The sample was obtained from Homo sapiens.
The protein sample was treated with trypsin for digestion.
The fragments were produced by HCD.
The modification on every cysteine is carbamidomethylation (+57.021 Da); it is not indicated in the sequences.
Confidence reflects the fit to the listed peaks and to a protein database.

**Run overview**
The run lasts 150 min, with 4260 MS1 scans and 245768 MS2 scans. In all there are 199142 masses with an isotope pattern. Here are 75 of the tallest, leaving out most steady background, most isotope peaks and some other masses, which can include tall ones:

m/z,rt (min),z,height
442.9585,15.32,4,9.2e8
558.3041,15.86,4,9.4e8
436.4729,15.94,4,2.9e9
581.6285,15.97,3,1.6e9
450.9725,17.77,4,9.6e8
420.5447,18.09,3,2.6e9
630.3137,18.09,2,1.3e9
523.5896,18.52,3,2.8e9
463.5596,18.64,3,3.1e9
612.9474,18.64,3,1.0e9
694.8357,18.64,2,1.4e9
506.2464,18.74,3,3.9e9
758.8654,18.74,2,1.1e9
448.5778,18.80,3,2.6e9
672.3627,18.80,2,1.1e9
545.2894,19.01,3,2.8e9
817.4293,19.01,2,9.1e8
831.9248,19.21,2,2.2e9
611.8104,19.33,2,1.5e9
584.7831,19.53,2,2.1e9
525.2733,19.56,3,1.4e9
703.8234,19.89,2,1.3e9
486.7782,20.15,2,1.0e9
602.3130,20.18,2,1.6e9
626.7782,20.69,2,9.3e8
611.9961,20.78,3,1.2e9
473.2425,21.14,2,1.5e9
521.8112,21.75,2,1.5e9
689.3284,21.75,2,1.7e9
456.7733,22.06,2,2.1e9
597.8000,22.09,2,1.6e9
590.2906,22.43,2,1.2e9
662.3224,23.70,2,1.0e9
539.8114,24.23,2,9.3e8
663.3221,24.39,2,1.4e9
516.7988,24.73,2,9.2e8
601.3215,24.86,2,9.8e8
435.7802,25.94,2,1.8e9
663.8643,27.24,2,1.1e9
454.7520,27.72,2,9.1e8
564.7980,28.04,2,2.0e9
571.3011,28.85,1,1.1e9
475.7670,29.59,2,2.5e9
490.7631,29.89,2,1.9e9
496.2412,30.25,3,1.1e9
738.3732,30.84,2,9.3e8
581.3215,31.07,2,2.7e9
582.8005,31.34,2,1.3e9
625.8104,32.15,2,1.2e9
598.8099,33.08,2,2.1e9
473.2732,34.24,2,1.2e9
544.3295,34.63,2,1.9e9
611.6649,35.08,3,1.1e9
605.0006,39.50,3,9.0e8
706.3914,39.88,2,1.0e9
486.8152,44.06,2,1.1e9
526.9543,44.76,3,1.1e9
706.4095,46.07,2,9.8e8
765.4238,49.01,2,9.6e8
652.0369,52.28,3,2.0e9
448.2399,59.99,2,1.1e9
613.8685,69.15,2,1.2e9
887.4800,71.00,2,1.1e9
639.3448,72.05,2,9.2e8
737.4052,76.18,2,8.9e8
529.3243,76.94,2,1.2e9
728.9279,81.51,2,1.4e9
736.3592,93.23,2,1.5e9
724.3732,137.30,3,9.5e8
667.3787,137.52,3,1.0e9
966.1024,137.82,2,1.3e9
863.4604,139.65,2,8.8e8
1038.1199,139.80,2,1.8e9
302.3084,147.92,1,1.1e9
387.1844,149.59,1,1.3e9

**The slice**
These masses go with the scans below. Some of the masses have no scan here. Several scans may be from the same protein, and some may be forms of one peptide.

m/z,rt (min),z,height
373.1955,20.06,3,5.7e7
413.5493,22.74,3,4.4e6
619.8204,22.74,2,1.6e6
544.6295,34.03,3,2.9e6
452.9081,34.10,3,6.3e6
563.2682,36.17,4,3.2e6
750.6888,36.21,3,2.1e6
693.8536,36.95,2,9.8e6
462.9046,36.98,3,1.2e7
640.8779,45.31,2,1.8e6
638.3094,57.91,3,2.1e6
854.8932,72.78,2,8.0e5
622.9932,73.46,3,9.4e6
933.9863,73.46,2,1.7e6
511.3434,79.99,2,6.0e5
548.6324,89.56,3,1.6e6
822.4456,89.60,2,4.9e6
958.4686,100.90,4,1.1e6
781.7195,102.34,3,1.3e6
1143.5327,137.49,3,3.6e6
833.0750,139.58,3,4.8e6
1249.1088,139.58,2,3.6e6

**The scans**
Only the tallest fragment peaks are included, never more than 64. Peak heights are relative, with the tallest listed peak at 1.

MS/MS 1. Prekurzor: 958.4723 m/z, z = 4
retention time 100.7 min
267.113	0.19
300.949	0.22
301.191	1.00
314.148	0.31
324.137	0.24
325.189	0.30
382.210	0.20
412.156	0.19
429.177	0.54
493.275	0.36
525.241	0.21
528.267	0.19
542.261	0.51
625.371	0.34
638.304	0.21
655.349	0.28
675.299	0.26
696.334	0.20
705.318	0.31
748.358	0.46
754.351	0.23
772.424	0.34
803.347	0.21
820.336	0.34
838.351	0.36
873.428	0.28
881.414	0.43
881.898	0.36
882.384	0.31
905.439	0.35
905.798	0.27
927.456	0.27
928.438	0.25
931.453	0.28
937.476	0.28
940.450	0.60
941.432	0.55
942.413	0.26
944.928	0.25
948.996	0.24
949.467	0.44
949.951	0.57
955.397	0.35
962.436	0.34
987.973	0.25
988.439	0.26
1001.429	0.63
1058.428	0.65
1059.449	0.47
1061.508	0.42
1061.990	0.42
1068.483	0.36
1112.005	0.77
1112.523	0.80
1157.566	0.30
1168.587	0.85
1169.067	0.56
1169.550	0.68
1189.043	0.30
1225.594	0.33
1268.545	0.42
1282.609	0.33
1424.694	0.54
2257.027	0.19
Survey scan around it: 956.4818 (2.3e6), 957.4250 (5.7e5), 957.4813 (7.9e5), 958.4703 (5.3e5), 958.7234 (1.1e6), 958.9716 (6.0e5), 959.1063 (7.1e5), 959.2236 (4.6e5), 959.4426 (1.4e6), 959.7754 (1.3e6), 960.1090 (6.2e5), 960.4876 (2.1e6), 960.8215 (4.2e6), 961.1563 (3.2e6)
Best hit: GHETYSYYGPLNLLTFNVGYHNEHHDFPNIPGK [90%]
Peak labels: 301.191 = y3, 324.137 = b3, 325.189 = int PLN, 382.210 = int GPLN, 625.371 = y6, 748.358 = b13²⁺, 772.424 = y7, 820.336 = b7-H2O, 838.351 = b7, 881.414 = y15²⁺, 987.973 = y17²⁺, 1058.428 = b9, 1061.508 = y18²⁺, 1112.005 = y19²⁺, 1168.587 = y20²⁺, 1268.545 = b11

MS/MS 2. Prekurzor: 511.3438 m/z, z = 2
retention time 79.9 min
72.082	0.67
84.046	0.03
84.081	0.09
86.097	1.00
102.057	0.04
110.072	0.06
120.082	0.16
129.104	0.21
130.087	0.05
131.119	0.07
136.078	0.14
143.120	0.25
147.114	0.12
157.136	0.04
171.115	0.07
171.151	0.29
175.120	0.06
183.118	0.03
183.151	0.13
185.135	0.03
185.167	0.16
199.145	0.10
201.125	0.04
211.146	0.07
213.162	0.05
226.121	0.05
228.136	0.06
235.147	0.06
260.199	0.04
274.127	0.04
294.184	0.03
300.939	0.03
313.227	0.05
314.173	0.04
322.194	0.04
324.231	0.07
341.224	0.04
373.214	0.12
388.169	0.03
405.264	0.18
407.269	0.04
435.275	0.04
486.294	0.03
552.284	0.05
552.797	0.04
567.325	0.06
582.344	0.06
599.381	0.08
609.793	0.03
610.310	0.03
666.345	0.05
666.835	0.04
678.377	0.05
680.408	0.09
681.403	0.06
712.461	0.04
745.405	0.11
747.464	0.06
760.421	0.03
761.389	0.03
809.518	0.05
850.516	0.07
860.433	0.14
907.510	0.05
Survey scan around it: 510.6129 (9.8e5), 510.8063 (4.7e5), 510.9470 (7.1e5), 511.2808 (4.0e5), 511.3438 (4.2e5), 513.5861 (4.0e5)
Best hit: LVPILLPEK [99%]
Peak labels: 72.082 = immonium V, 84.046 = immonium E-H2O, 84.081 = immonium K-NH3, 86.097 = immonium L/I, 102.057 = immonium E, 129.104 = y1-H2O, 130.087 = y1-NH3, 147.114 = y1, 183.151 = int PI-CO, 185.167 = a2, 211.146 = int PI, 213.162 = b2, 324.231 = int PIL, 373.214 = y3, 405.264 = y7²⁺, 486.294 = y4, 582.344 = y5-NH3, 599.381 = y5, 712.461 = y6, 809.518 = y7

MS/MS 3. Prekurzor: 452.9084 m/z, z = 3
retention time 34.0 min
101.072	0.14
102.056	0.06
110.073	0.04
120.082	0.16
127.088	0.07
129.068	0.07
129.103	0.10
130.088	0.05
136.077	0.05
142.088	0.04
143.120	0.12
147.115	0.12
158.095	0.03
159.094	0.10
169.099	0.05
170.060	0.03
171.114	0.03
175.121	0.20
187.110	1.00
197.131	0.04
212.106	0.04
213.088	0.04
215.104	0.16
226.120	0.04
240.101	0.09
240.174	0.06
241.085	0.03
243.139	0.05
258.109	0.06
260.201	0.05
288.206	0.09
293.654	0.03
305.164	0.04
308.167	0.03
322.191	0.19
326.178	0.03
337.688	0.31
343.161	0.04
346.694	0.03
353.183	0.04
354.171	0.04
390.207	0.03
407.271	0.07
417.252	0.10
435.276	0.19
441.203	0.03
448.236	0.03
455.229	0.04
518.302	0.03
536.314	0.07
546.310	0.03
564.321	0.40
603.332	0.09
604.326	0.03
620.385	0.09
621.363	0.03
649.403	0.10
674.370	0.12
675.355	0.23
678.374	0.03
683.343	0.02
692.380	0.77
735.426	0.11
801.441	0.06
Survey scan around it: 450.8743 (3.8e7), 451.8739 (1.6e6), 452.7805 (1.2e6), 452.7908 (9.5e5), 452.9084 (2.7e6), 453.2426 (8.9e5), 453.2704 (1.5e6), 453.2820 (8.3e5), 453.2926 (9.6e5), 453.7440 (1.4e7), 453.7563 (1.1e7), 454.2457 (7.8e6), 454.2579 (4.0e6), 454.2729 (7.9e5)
Best hit: NKPDIDAWELR [99%]
Peak labels: 102.056 = immonium E, 158.095 = y1-NH3, 159.094 = immonium W, 175.121 = y1, 226.120 = b2-NH3, 288.206 = y2, 293.654 = y4-NH3²⁺, 322.191 = b3-H2O, 326.178 = int PDI, 337.688 = y5²⁺, 417.252 = y3, 441.203 = int PDID, 455.229 = b4, 603.332 = y4, 674.370 = y5, 683.343 = b6

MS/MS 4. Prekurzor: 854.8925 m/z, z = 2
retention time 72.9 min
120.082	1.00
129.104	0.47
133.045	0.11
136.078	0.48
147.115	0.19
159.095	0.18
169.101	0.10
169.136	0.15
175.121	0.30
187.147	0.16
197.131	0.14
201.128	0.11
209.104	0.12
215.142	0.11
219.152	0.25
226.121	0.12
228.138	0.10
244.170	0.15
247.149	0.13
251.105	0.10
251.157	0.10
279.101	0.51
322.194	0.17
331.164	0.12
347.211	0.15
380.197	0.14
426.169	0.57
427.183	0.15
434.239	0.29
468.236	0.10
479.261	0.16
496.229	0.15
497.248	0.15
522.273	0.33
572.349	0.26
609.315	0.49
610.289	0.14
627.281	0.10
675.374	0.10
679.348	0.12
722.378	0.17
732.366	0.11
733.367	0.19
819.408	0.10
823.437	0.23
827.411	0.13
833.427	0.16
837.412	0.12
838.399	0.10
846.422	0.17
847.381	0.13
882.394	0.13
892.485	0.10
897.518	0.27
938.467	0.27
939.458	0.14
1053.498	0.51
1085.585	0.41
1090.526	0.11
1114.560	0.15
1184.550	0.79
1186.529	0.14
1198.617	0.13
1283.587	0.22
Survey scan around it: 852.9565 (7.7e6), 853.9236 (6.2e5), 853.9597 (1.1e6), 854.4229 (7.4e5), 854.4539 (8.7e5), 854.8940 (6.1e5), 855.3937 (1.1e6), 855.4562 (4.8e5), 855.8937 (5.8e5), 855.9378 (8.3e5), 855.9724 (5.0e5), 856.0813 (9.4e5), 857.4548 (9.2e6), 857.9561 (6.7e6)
Best hit: YDFVMDDTISPYSR [99%]
Peak labels: 120.082 = immonium F, 136.078 = immonium Y, 175.121 = y1, 251.105 = a2, 279.101 = b2, 426.169 = b3, 522.273 = y4, 609.315 = y5, 722.378 = y6, 823.437 = y7, 938.467 = y8, 1053.498 = y9, 1184.550 = y10, 1283.587 = y11

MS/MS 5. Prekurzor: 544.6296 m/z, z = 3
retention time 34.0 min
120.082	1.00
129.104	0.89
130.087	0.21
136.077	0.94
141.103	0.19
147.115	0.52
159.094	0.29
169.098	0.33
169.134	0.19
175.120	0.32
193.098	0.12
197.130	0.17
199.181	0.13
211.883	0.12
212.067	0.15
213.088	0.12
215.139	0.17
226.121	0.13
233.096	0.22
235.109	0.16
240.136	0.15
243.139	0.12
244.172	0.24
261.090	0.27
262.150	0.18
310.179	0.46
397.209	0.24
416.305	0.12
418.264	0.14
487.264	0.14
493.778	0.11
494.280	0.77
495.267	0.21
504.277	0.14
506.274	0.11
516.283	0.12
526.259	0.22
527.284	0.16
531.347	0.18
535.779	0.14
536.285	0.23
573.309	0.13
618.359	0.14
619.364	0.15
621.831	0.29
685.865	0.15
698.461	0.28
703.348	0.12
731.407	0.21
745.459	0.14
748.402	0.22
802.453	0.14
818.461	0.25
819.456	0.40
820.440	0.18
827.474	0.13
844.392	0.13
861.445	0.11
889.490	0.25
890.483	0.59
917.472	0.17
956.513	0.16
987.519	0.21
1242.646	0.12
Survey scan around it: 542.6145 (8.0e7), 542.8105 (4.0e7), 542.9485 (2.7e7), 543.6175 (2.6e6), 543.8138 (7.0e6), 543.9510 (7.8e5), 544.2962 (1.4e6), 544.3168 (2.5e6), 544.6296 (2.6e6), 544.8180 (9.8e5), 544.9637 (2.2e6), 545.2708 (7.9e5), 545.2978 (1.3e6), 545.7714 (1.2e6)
Best hit: FNKPDIDAWELRK [99%]
Peak labels: 120.082 = immonium F, 129.104 = y1-H2O, 130.087 = y1-NH3, 147.115 = y1, 159.094 = immonium W, 416.305 = y3, 487.264 = b4, 573.309 = y9²⁺, 621.831 = y10²⁺, 685.865 = y11²⁺, 731.407 = y5, 802.453 = y6, 917.472 = y7, 1242.646 = y10

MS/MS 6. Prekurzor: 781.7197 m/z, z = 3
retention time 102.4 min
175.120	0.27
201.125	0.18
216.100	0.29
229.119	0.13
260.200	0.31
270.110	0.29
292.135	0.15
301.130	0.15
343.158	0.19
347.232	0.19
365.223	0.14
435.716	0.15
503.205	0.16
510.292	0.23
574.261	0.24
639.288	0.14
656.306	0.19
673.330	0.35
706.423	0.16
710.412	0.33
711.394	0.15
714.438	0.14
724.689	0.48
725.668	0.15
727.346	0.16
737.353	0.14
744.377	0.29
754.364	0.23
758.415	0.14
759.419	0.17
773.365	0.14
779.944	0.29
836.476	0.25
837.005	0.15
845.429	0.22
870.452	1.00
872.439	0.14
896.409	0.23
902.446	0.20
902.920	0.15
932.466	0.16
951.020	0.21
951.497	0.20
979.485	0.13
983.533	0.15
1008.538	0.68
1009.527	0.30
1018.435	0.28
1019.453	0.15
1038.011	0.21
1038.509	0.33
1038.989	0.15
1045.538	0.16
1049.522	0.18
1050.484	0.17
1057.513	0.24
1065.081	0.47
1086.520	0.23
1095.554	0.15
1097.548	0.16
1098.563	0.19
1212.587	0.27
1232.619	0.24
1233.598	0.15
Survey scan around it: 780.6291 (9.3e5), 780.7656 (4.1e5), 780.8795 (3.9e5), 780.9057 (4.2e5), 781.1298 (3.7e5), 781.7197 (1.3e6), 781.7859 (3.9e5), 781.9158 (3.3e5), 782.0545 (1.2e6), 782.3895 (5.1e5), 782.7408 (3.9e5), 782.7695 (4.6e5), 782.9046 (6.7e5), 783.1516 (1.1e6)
Best hit: APSGNFVACGGLDNICSIYSLK [99%]
Peak labels: 260.200 = y2, 343.158 = int LDN, 347.232 = y3, 435.716 = y7²⁺, 510.292 = y4, 574.261 = b6, 656.306 = b7-NH3, 673.330 = b7, 710.412 = y6, 727.346 = b8-NH3, 744.377 = b8, 870.452 = y7, 983.533 = y8, 1018.435 = b11, 1097.548 = y9, 1212.587 = y10

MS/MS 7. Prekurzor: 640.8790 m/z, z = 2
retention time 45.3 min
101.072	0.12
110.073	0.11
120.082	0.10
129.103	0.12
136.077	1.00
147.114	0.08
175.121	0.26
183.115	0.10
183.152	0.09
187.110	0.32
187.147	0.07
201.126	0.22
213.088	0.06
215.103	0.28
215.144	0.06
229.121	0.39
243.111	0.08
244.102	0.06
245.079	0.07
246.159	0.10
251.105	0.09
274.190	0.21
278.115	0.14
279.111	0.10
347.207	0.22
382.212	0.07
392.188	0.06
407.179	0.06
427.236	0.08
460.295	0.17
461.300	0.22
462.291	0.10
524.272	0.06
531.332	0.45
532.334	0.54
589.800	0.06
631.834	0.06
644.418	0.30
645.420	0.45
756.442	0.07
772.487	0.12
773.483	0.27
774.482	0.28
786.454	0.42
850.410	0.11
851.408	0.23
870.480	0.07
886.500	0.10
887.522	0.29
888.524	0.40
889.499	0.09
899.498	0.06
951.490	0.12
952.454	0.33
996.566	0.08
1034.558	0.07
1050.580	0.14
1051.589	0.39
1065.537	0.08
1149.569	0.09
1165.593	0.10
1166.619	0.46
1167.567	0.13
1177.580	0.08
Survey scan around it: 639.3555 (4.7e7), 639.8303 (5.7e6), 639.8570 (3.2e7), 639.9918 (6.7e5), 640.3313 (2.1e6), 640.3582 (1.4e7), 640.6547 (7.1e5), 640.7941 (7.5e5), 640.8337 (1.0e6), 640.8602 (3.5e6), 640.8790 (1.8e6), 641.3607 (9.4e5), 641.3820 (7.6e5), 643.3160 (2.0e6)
Best hit: IGNPIPTVVSGAR [75%]
Peak labels: 175.121 = y1, 246.159 = y2, 382.212 = b4, 786.454 = y8

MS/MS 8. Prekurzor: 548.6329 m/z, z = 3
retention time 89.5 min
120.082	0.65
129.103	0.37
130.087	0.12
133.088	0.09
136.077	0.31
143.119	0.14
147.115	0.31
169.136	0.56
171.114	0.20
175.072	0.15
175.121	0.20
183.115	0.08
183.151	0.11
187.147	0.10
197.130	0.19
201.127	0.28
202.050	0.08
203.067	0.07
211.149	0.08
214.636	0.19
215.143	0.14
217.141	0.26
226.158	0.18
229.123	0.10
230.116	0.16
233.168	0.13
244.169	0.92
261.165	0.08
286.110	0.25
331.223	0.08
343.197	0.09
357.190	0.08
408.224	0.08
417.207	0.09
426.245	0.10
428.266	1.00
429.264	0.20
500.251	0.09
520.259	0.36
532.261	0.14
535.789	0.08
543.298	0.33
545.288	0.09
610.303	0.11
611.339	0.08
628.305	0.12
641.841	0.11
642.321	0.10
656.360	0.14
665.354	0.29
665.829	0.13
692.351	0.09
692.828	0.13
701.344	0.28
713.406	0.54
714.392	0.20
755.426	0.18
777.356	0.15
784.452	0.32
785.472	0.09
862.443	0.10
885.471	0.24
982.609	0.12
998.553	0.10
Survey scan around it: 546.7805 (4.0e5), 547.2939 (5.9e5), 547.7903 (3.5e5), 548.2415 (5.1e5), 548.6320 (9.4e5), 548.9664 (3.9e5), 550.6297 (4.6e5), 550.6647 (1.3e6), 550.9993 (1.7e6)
Best hit: DSTLTQITAGLDPVGR [99%]
Peak labels: 175.072 = a2, 175.121 = y1, 203.067 = b2, 214.636 = y4²⁺, 230.116 = int TAG, 286.110 = b3-H2O, 417.207 = b4, 428.266 = y4, 543.298 = y5, 628.305 = b6-H2O, 656.360 = y6, 713.406 = y7, 784.452 = y8, 885.471 = y9, 998.553 = y10

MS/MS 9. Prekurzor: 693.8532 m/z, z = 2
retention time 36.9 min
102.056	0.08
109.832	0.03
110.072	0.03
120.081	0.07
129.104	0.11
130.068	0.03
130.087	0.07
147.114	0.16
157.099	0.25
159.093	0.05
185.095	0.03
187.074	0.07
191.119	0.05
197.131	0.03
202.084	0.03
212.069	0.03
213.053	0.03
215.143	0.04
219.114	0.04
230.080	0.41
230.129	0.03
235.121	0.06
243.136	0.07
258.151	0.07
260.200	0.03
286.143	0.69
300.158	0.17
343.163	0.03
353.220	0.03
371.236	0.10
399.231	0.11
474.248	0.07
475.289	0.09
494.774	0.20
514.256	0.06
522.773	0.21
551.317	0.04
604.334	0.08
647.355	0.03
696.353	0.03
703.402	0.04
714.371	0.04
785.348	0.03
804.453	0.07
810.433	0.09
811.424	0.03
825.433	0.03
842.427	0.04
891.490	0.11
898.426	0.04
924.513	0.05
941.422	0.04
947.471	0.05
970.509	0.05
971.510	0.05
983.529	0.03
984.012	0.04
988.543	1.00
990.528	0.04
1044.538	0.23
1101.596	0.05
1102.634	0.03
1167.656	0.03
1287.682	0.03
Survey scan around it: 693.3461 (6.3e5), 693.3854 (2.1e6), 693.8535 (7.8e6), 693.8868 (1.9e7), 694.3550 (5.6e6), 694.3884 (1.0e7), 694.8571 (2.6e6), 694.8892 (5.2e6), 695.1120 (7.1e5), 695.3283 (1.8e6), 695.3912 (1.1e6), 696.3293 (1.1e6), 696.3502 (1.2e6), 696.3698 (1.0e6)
Best hit: DNLPHYNSWIK [99%]
Peak labels: 110.072 = immonium H, 129.104 = y1-H2O, 130.087 = y1-NH3, 147.114 = y1, 159.093 = immonium W, 202.084 = a2, 212.069 = b2-H2O, 213.053 = b2-NH3, 230.080 = b2, 260.200 = y2, 343.163 = b3, 474.248 = y7²⁺, 514.256 = y8-NH3²⁺, 522.773 = y8²⁺, 647.355 = y5, 785.348 = int PHYNSW, 941.422 = b8, 1044.538 = y8

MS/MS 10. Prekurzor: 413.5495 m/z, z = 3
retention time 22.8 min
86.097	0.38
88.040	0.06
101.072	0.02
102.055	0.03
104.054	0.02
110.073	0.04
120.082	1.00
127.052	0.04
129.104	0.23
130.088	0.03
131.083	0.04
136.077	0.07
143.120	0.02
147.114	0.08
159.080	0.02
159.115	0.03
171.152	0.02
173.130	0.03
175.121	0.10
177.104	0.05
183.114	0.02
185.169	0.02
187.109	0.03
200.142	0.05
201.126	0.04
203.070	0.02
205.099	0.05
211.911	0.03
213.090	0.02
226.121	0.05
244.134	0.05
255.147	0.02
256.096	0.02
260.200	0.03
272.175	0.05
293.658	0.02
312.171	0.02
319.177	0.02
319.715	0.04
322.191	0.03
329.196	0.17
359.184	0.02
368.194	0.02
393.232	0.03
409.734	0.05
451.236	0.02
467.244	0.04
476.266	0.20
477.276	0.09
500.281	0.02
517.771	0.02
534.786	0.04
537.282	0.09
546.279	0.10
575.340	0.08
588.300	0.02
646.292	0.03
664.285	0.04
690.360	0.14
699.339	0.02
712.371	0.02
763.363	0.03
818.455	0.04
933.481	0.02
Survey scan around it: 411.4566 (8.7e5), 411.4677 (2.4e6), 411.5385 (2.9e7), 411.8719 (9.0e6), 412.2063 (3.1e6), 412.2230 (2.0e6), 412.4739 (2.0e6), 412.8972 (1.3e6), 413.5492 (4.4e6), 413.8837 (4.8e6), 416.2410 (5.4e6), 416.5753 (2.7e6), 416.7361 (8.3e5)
Best hit: FGTDKDVFGPR [99%]
Peak labels: 88.040 = immonium D, 120.082 = immonium F, 175.121 = y1, 177.104 = a2, 205.099 = b2, 244.134 = int DK, 255.147 = y2-NH3, 272.175 = y2, 312.171 = y3-NH3, 329.196 = y3, 409.734 = y7²⁺, 467.244 = y8²⁺, 476.266 = y4, 517.771 = y9²⁺, 537.282 = y10-H2O²⁺, 546.279 = y10²⁺, 575.340 = y5, 646.292 = b6-H2O, 664.285 = b6, 690.360 = y6, 763.363 = b7, 818.455 = y7, 933.481 = y8

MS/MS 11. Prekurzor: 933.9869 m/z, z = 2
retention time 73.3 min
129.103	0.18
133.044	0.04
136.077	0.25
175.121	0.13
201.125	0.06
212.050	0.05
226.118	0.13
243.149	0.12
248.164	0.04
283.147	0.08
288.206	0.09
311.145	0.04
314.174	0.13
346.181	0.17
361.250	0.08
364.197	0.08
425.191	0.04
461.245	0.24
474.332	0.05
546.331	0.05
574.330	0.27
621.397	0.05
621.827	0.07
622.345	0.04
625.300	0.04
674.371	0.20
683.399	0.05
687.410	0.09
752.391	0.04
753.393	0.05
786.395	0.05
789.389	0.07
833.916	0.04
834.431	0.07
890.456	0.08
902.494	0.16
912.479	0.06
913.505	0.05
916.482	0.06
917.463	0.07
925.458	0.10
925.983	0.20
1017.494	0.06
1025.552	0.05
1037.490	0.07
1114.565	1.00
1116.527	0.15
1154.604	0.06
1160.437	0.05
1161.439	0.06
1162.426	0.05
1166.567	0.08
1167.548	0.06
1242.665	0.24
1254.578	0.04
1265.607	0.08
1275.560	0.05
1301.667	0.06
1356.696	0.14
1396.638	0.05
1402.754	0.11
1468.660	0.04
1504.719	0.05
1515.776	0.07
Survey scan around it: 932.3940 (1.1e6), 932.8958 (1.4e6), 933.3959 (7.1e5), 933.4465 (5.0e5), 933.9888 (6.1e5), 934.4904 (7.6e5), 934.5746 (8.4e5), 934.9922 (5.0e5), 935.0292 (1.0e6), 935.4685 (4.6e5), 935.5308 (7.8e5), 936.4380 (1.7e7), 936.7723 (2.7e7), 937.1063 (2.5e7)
Against scan 3, this peptide measures about 510.26 Da heavier. The peaks in common include scan 3's y1, y2 and y5.
Best hit: VTYFNKPDIDAWELR [99%]
Peak labels: 136.077 = immonium Y, 175.121 = y1, 201.125 = b2, 243.149 = int NK, 288.206 = y2, 346.181 = b3-H2O, 621.827 = y10²⁺, 625.300 = b5, 674.371 = y5, 752.391 = y12²⁺, 753.393 = b6, 789.389 = y6, 833.916 = y13²⁺, 902.494 = y7, 925.458 = precursor-NH3²⁺, 1017.494 = y8, 1114.565 = y9, 1242.665 = y10, 1356.696 = y11

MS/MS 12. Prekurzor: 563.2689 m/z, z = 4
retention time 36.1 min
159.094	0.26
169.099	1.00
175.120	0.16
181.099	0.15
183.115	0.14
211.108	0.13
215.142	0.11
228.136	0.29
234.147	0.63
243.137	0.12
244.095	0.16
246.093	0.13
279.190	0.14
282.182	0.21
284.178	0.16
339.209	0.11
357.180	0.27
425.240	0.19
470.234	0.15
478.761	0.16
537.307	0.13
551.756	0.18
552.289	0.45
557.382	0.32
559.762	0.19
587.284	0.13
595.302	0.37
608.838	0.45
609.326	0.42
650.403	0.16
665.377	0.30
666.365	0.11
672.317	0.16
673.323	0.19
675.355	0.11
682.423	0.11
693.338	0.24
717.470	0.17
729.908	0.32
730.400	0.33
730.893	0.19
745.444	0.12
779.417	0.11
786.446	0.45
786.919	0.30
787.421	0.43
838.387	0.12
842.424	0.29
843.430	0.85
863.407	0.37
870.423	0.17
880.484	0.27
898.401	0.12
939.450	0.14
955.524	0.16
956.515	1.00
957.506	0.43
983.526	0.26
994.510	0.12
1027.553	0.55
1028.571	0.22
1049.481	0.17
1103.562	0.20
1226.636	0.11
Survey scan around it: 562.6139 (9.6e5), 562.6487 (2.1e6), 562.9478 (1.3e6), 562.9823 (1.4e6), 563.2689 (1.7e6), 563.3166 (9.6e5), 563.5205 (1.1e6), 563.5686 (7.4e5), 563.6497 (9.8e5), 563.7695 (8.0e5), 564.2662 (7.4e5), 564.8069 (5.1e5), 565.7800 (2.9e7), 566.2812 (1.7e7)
Best hit: VSREDFEWVYTDQPHADR [90%]
Peak labels: 159.094 = immonium W, 169.099 = b2-H2O, 175.120 = y1, 181.099 = y3²⁺, 551.756 = y9²⁺, 587.284 = b5, 595.302 = y5, 838.387 = y7, 863.407 = b7, 939.450 = y8, 1049.481 = b8

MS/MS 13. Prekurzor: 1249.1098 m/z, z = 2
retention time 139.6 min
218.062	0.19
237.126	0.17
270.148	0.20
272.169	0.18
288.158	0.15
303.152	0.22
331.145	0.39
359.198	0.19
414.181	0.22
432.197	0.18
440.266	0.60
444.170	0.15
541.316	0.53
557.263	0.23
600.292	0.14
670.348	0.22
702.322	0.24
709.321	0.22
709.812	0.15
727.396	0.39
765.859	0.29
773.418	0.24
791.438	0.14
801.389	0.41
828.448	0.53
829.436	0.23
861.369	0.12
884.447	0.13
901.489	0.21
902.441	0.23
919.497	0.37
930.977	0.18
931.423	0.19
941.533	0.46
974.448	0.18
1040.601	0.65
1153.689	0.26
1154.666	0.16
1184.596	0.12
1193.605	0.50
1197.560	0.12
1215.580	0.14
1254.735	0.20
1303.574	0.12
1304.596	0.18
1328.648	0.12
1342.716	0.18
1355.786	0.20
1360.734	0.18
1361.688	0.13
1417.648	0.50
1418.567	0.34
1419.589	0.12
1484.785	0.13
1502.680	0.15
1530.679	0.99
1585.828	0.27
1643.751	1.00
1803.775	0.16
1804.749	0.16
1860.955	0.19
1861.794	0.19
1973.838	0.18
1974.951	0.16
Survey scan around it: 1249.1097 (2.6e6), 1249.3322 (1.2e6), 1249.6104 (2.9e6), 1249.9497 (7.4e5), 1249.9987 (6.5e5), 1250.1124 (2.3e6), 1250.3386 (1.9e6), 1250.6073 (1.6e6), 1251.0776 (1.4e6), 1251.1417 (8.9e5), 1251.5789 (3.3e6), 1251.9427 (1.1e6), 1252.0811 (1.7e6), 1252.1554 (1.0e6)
Best hit: ADQELLMYSHDNIICGITSVAF [90%]
Peak labels: 237.126 = y2, 270.148 = int TSV-H2O, 288.158 = int TSV, 331.145 = int ICG, 359.198 = int GITS, 432.197 = int CGIT, 444.170 = b4, 557.263 = b5, 670.348 = b6, 709.321 = b12²⁺, 765.859 = b13²⁺, 801.389 = b7, 1303.574 = b11, 1530.679 = b13

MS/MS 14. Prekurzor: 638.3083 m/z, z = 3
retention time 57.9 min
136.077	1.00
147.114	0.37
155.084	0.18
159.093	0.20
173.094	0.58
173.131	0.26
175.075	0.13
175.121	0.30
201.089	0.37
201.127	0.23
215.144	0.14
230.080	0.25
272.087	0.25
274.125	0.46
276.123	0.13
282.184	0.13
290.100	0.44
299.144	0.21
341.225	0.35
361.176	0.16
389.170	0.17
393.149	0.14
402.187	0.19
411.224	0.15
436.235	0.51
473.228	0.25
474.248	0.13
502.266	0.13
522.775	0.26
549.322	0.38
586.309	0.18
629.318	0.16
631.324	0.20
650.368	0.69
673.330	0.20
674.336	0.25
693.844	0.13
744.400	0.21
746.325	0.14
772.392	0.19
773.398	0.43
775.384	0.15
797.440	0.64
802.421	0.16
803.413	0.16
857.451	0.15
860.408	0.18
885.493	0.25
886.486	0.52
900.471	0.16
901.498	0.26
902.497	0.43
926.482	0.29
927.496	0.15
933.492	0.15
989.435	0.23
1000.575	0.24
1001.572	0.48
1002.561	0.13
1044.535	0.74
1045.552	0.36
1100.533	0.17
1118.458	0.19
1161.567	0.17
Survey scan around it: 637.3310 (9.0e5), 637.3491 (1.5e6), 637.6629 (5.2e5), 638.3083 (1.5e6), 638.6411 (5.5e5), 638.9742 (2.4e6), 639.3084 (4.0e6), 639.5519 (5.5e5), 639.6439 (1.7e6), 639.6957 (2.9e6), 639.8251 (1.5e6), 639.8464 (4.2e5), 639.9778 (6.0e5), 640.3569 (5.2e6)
Relative to scan 9, this peptide measures about 526.21 Da heavier. Recurring here: that scan's y1, y7²⁺, y8 and y8²⁺.
Best hit: AEYYDNLPHYNSWIK [75%]
Peak labels: 136.077 = immonium Y, 147.114 = y1, 159.093 = immonium W, 173.094 = a2, 201.089 = b2, 474.248 = y7²⁺, 522.775 = y8²⁺, 693.844 = y11²⁺, 775.384 = y12²⁺, 1044.535 = y8

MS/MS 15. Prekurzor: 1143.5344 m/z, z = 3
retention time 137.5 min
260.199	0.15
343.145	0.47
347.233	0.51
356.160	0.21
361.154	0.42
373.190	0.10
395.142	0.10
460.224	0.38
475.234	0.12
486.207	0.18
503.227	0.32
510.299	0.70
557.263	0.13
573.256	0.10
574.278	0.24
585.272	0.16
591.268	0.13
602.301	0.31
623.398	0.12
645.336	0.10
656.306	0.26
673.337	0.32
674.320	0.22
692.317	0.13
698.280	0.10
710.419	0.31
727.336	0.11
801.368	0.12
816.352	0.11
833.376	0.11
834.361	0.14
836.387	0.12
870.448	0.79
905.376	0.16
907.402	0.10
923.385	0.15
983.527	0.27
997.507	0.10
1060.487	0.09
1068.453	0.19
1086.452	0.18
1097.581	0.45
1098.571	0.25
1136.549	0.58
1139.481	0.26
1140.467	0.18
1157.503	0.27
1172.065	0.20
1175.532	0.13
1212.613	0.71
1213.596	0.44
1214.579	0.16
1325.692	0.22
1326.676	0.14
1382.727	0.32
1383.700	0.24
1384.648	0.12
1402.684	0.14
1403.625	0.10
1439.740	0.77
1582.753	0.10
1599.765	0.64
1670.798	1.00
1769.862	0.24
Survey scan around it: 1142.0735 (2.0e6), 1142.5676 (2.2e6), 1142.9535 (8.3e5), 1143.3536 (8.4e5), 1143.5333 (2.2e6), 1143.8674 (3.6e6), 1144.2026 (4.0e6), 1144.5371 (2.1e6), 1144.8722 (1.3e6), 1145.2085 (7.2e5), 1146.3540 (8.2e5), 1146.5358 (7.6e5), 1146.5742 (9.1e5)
Compared with scan 6, the neutral mass is about 1085.44 Da heavier. Recurring here: that scan's y2, y3, y4, y6, y7, y8 and y10.
Best hit: SSWVMTCAYAPSGNFVACGGLDNICSIYSLK [99%]
Peak labels: 260.199 = y2, 343.145 = b3-H2O, 347.233 = y3, 356.160 = int PSGN, 361.154 = b3, 373.190 = int SWV, 395.142 = int CAY, 460.224 = b4, 503.227 = int PSGNF, 510.299 = y4, 573.256 = b5-H2O, 591.268 = b5, 602.301 = int PSGNFV, 692.317 = b6, 710.419 = y6, 870.448 = y7, 905.376 = b8-H2O, 923.385 = b8, 983.527 = y8, 1068.453 = b9-H2O, 1086.452 = b9, 1097.581 = y9, 1136.549 = y21²⁺, 1139.481 = b10-H2O, 1157.503 = b10, 1172.065 = y22²⁺, 1212.613 = y10, 1325.692 = y11, 1382.727 = y12, 1439.740 = y13, 1582.753 = y14-NH3, 1599.765 = y14, 1670.798 = y15, 1769.862 = y16

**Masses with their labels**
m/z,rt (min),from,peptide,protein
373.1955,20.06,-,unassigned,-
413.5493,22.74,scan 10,FGTDKDVFGPR,SCAF4
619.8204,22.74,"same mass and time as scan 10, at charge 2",FGTDKDVFGPR,SCAF4
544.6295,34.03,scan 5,FNKPDIDAWELRK,COX5A
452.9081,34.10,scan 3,NKPDIDAWELR,COX5A
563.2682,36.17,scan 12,VSREDFEWVYTDQPHADR,DEGS1
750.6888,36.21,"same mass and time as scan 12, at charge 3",VSREDFEWVYTDQPHADR,DEGS1
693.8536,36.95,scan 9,DNLPHYNSWIK,DEGS1
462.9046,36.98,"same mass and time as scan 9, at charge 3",DNLPHYNSWIK,DEGS1
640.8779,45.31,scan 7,IGNPIPTVVSGAR (uncertain),"SCAF4, if the peptide is right"
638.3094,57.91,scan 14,AEYYDNLPHYNSWIK (uncertain),"DEGS1, if the peptide is right"
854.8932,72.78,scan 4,YDFVMDDTISPYSR,DEGS1
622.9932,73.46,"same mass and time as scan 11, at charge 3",VTYFNKPDIDAWELR,COX5A
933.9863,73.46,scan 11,VTYFNKPDIDAWELR,COX5A
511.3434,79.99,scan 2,LVPILLPEK,MPDU1
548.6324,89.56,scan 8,DSTLTQITAGLDPVGR,GNB2
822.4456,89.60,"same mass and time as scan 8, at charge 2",DSTLTQITAGLDPVGR,GNB2
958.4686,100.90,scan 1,GHETYSYYGPLNLLTFNVGYHNEHHDFPNIPGK,DEGS1
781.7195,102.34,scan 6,APSGNFVACGGLDNICSIYSLK,GNB2
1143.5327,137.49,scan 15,SSWVMTCAYAPSGNFVACGGLDNICSIYSLK,GNB2
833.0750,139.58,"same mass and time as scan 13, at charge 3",ADQELLMYSHDNIICGITSVAF,GNB2
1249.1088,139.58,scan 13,ADQELLMYSHDNIICGITSVAF,GNB2

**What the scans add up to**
- Scans 1, 4, 9 and 12: 4 peptides of Sphingolipid delta(4)-desaturase DES1 (DEGS1, O15121). These scans cover residues 5-22, 239-271, 285-295 and 298-311 of its 323 residues. Scan 14 may belong here too.
- Scans 3, 5 and 11: 3 peptides of Cytochrome c oxidase subunit 5A, mitochondrial (COX5A, P20674). These scans cover residues 57-72 of its 150 residues.
- Scans 6, 8, 13 and 15: 4 peptides of Guanine nucleotide-binding protein G(I)/G(S)/G(T) subunit beta-2 (GNB2, P62879). These scans cover residues 27-42, 97-127 and 257-278 of its 340 residues.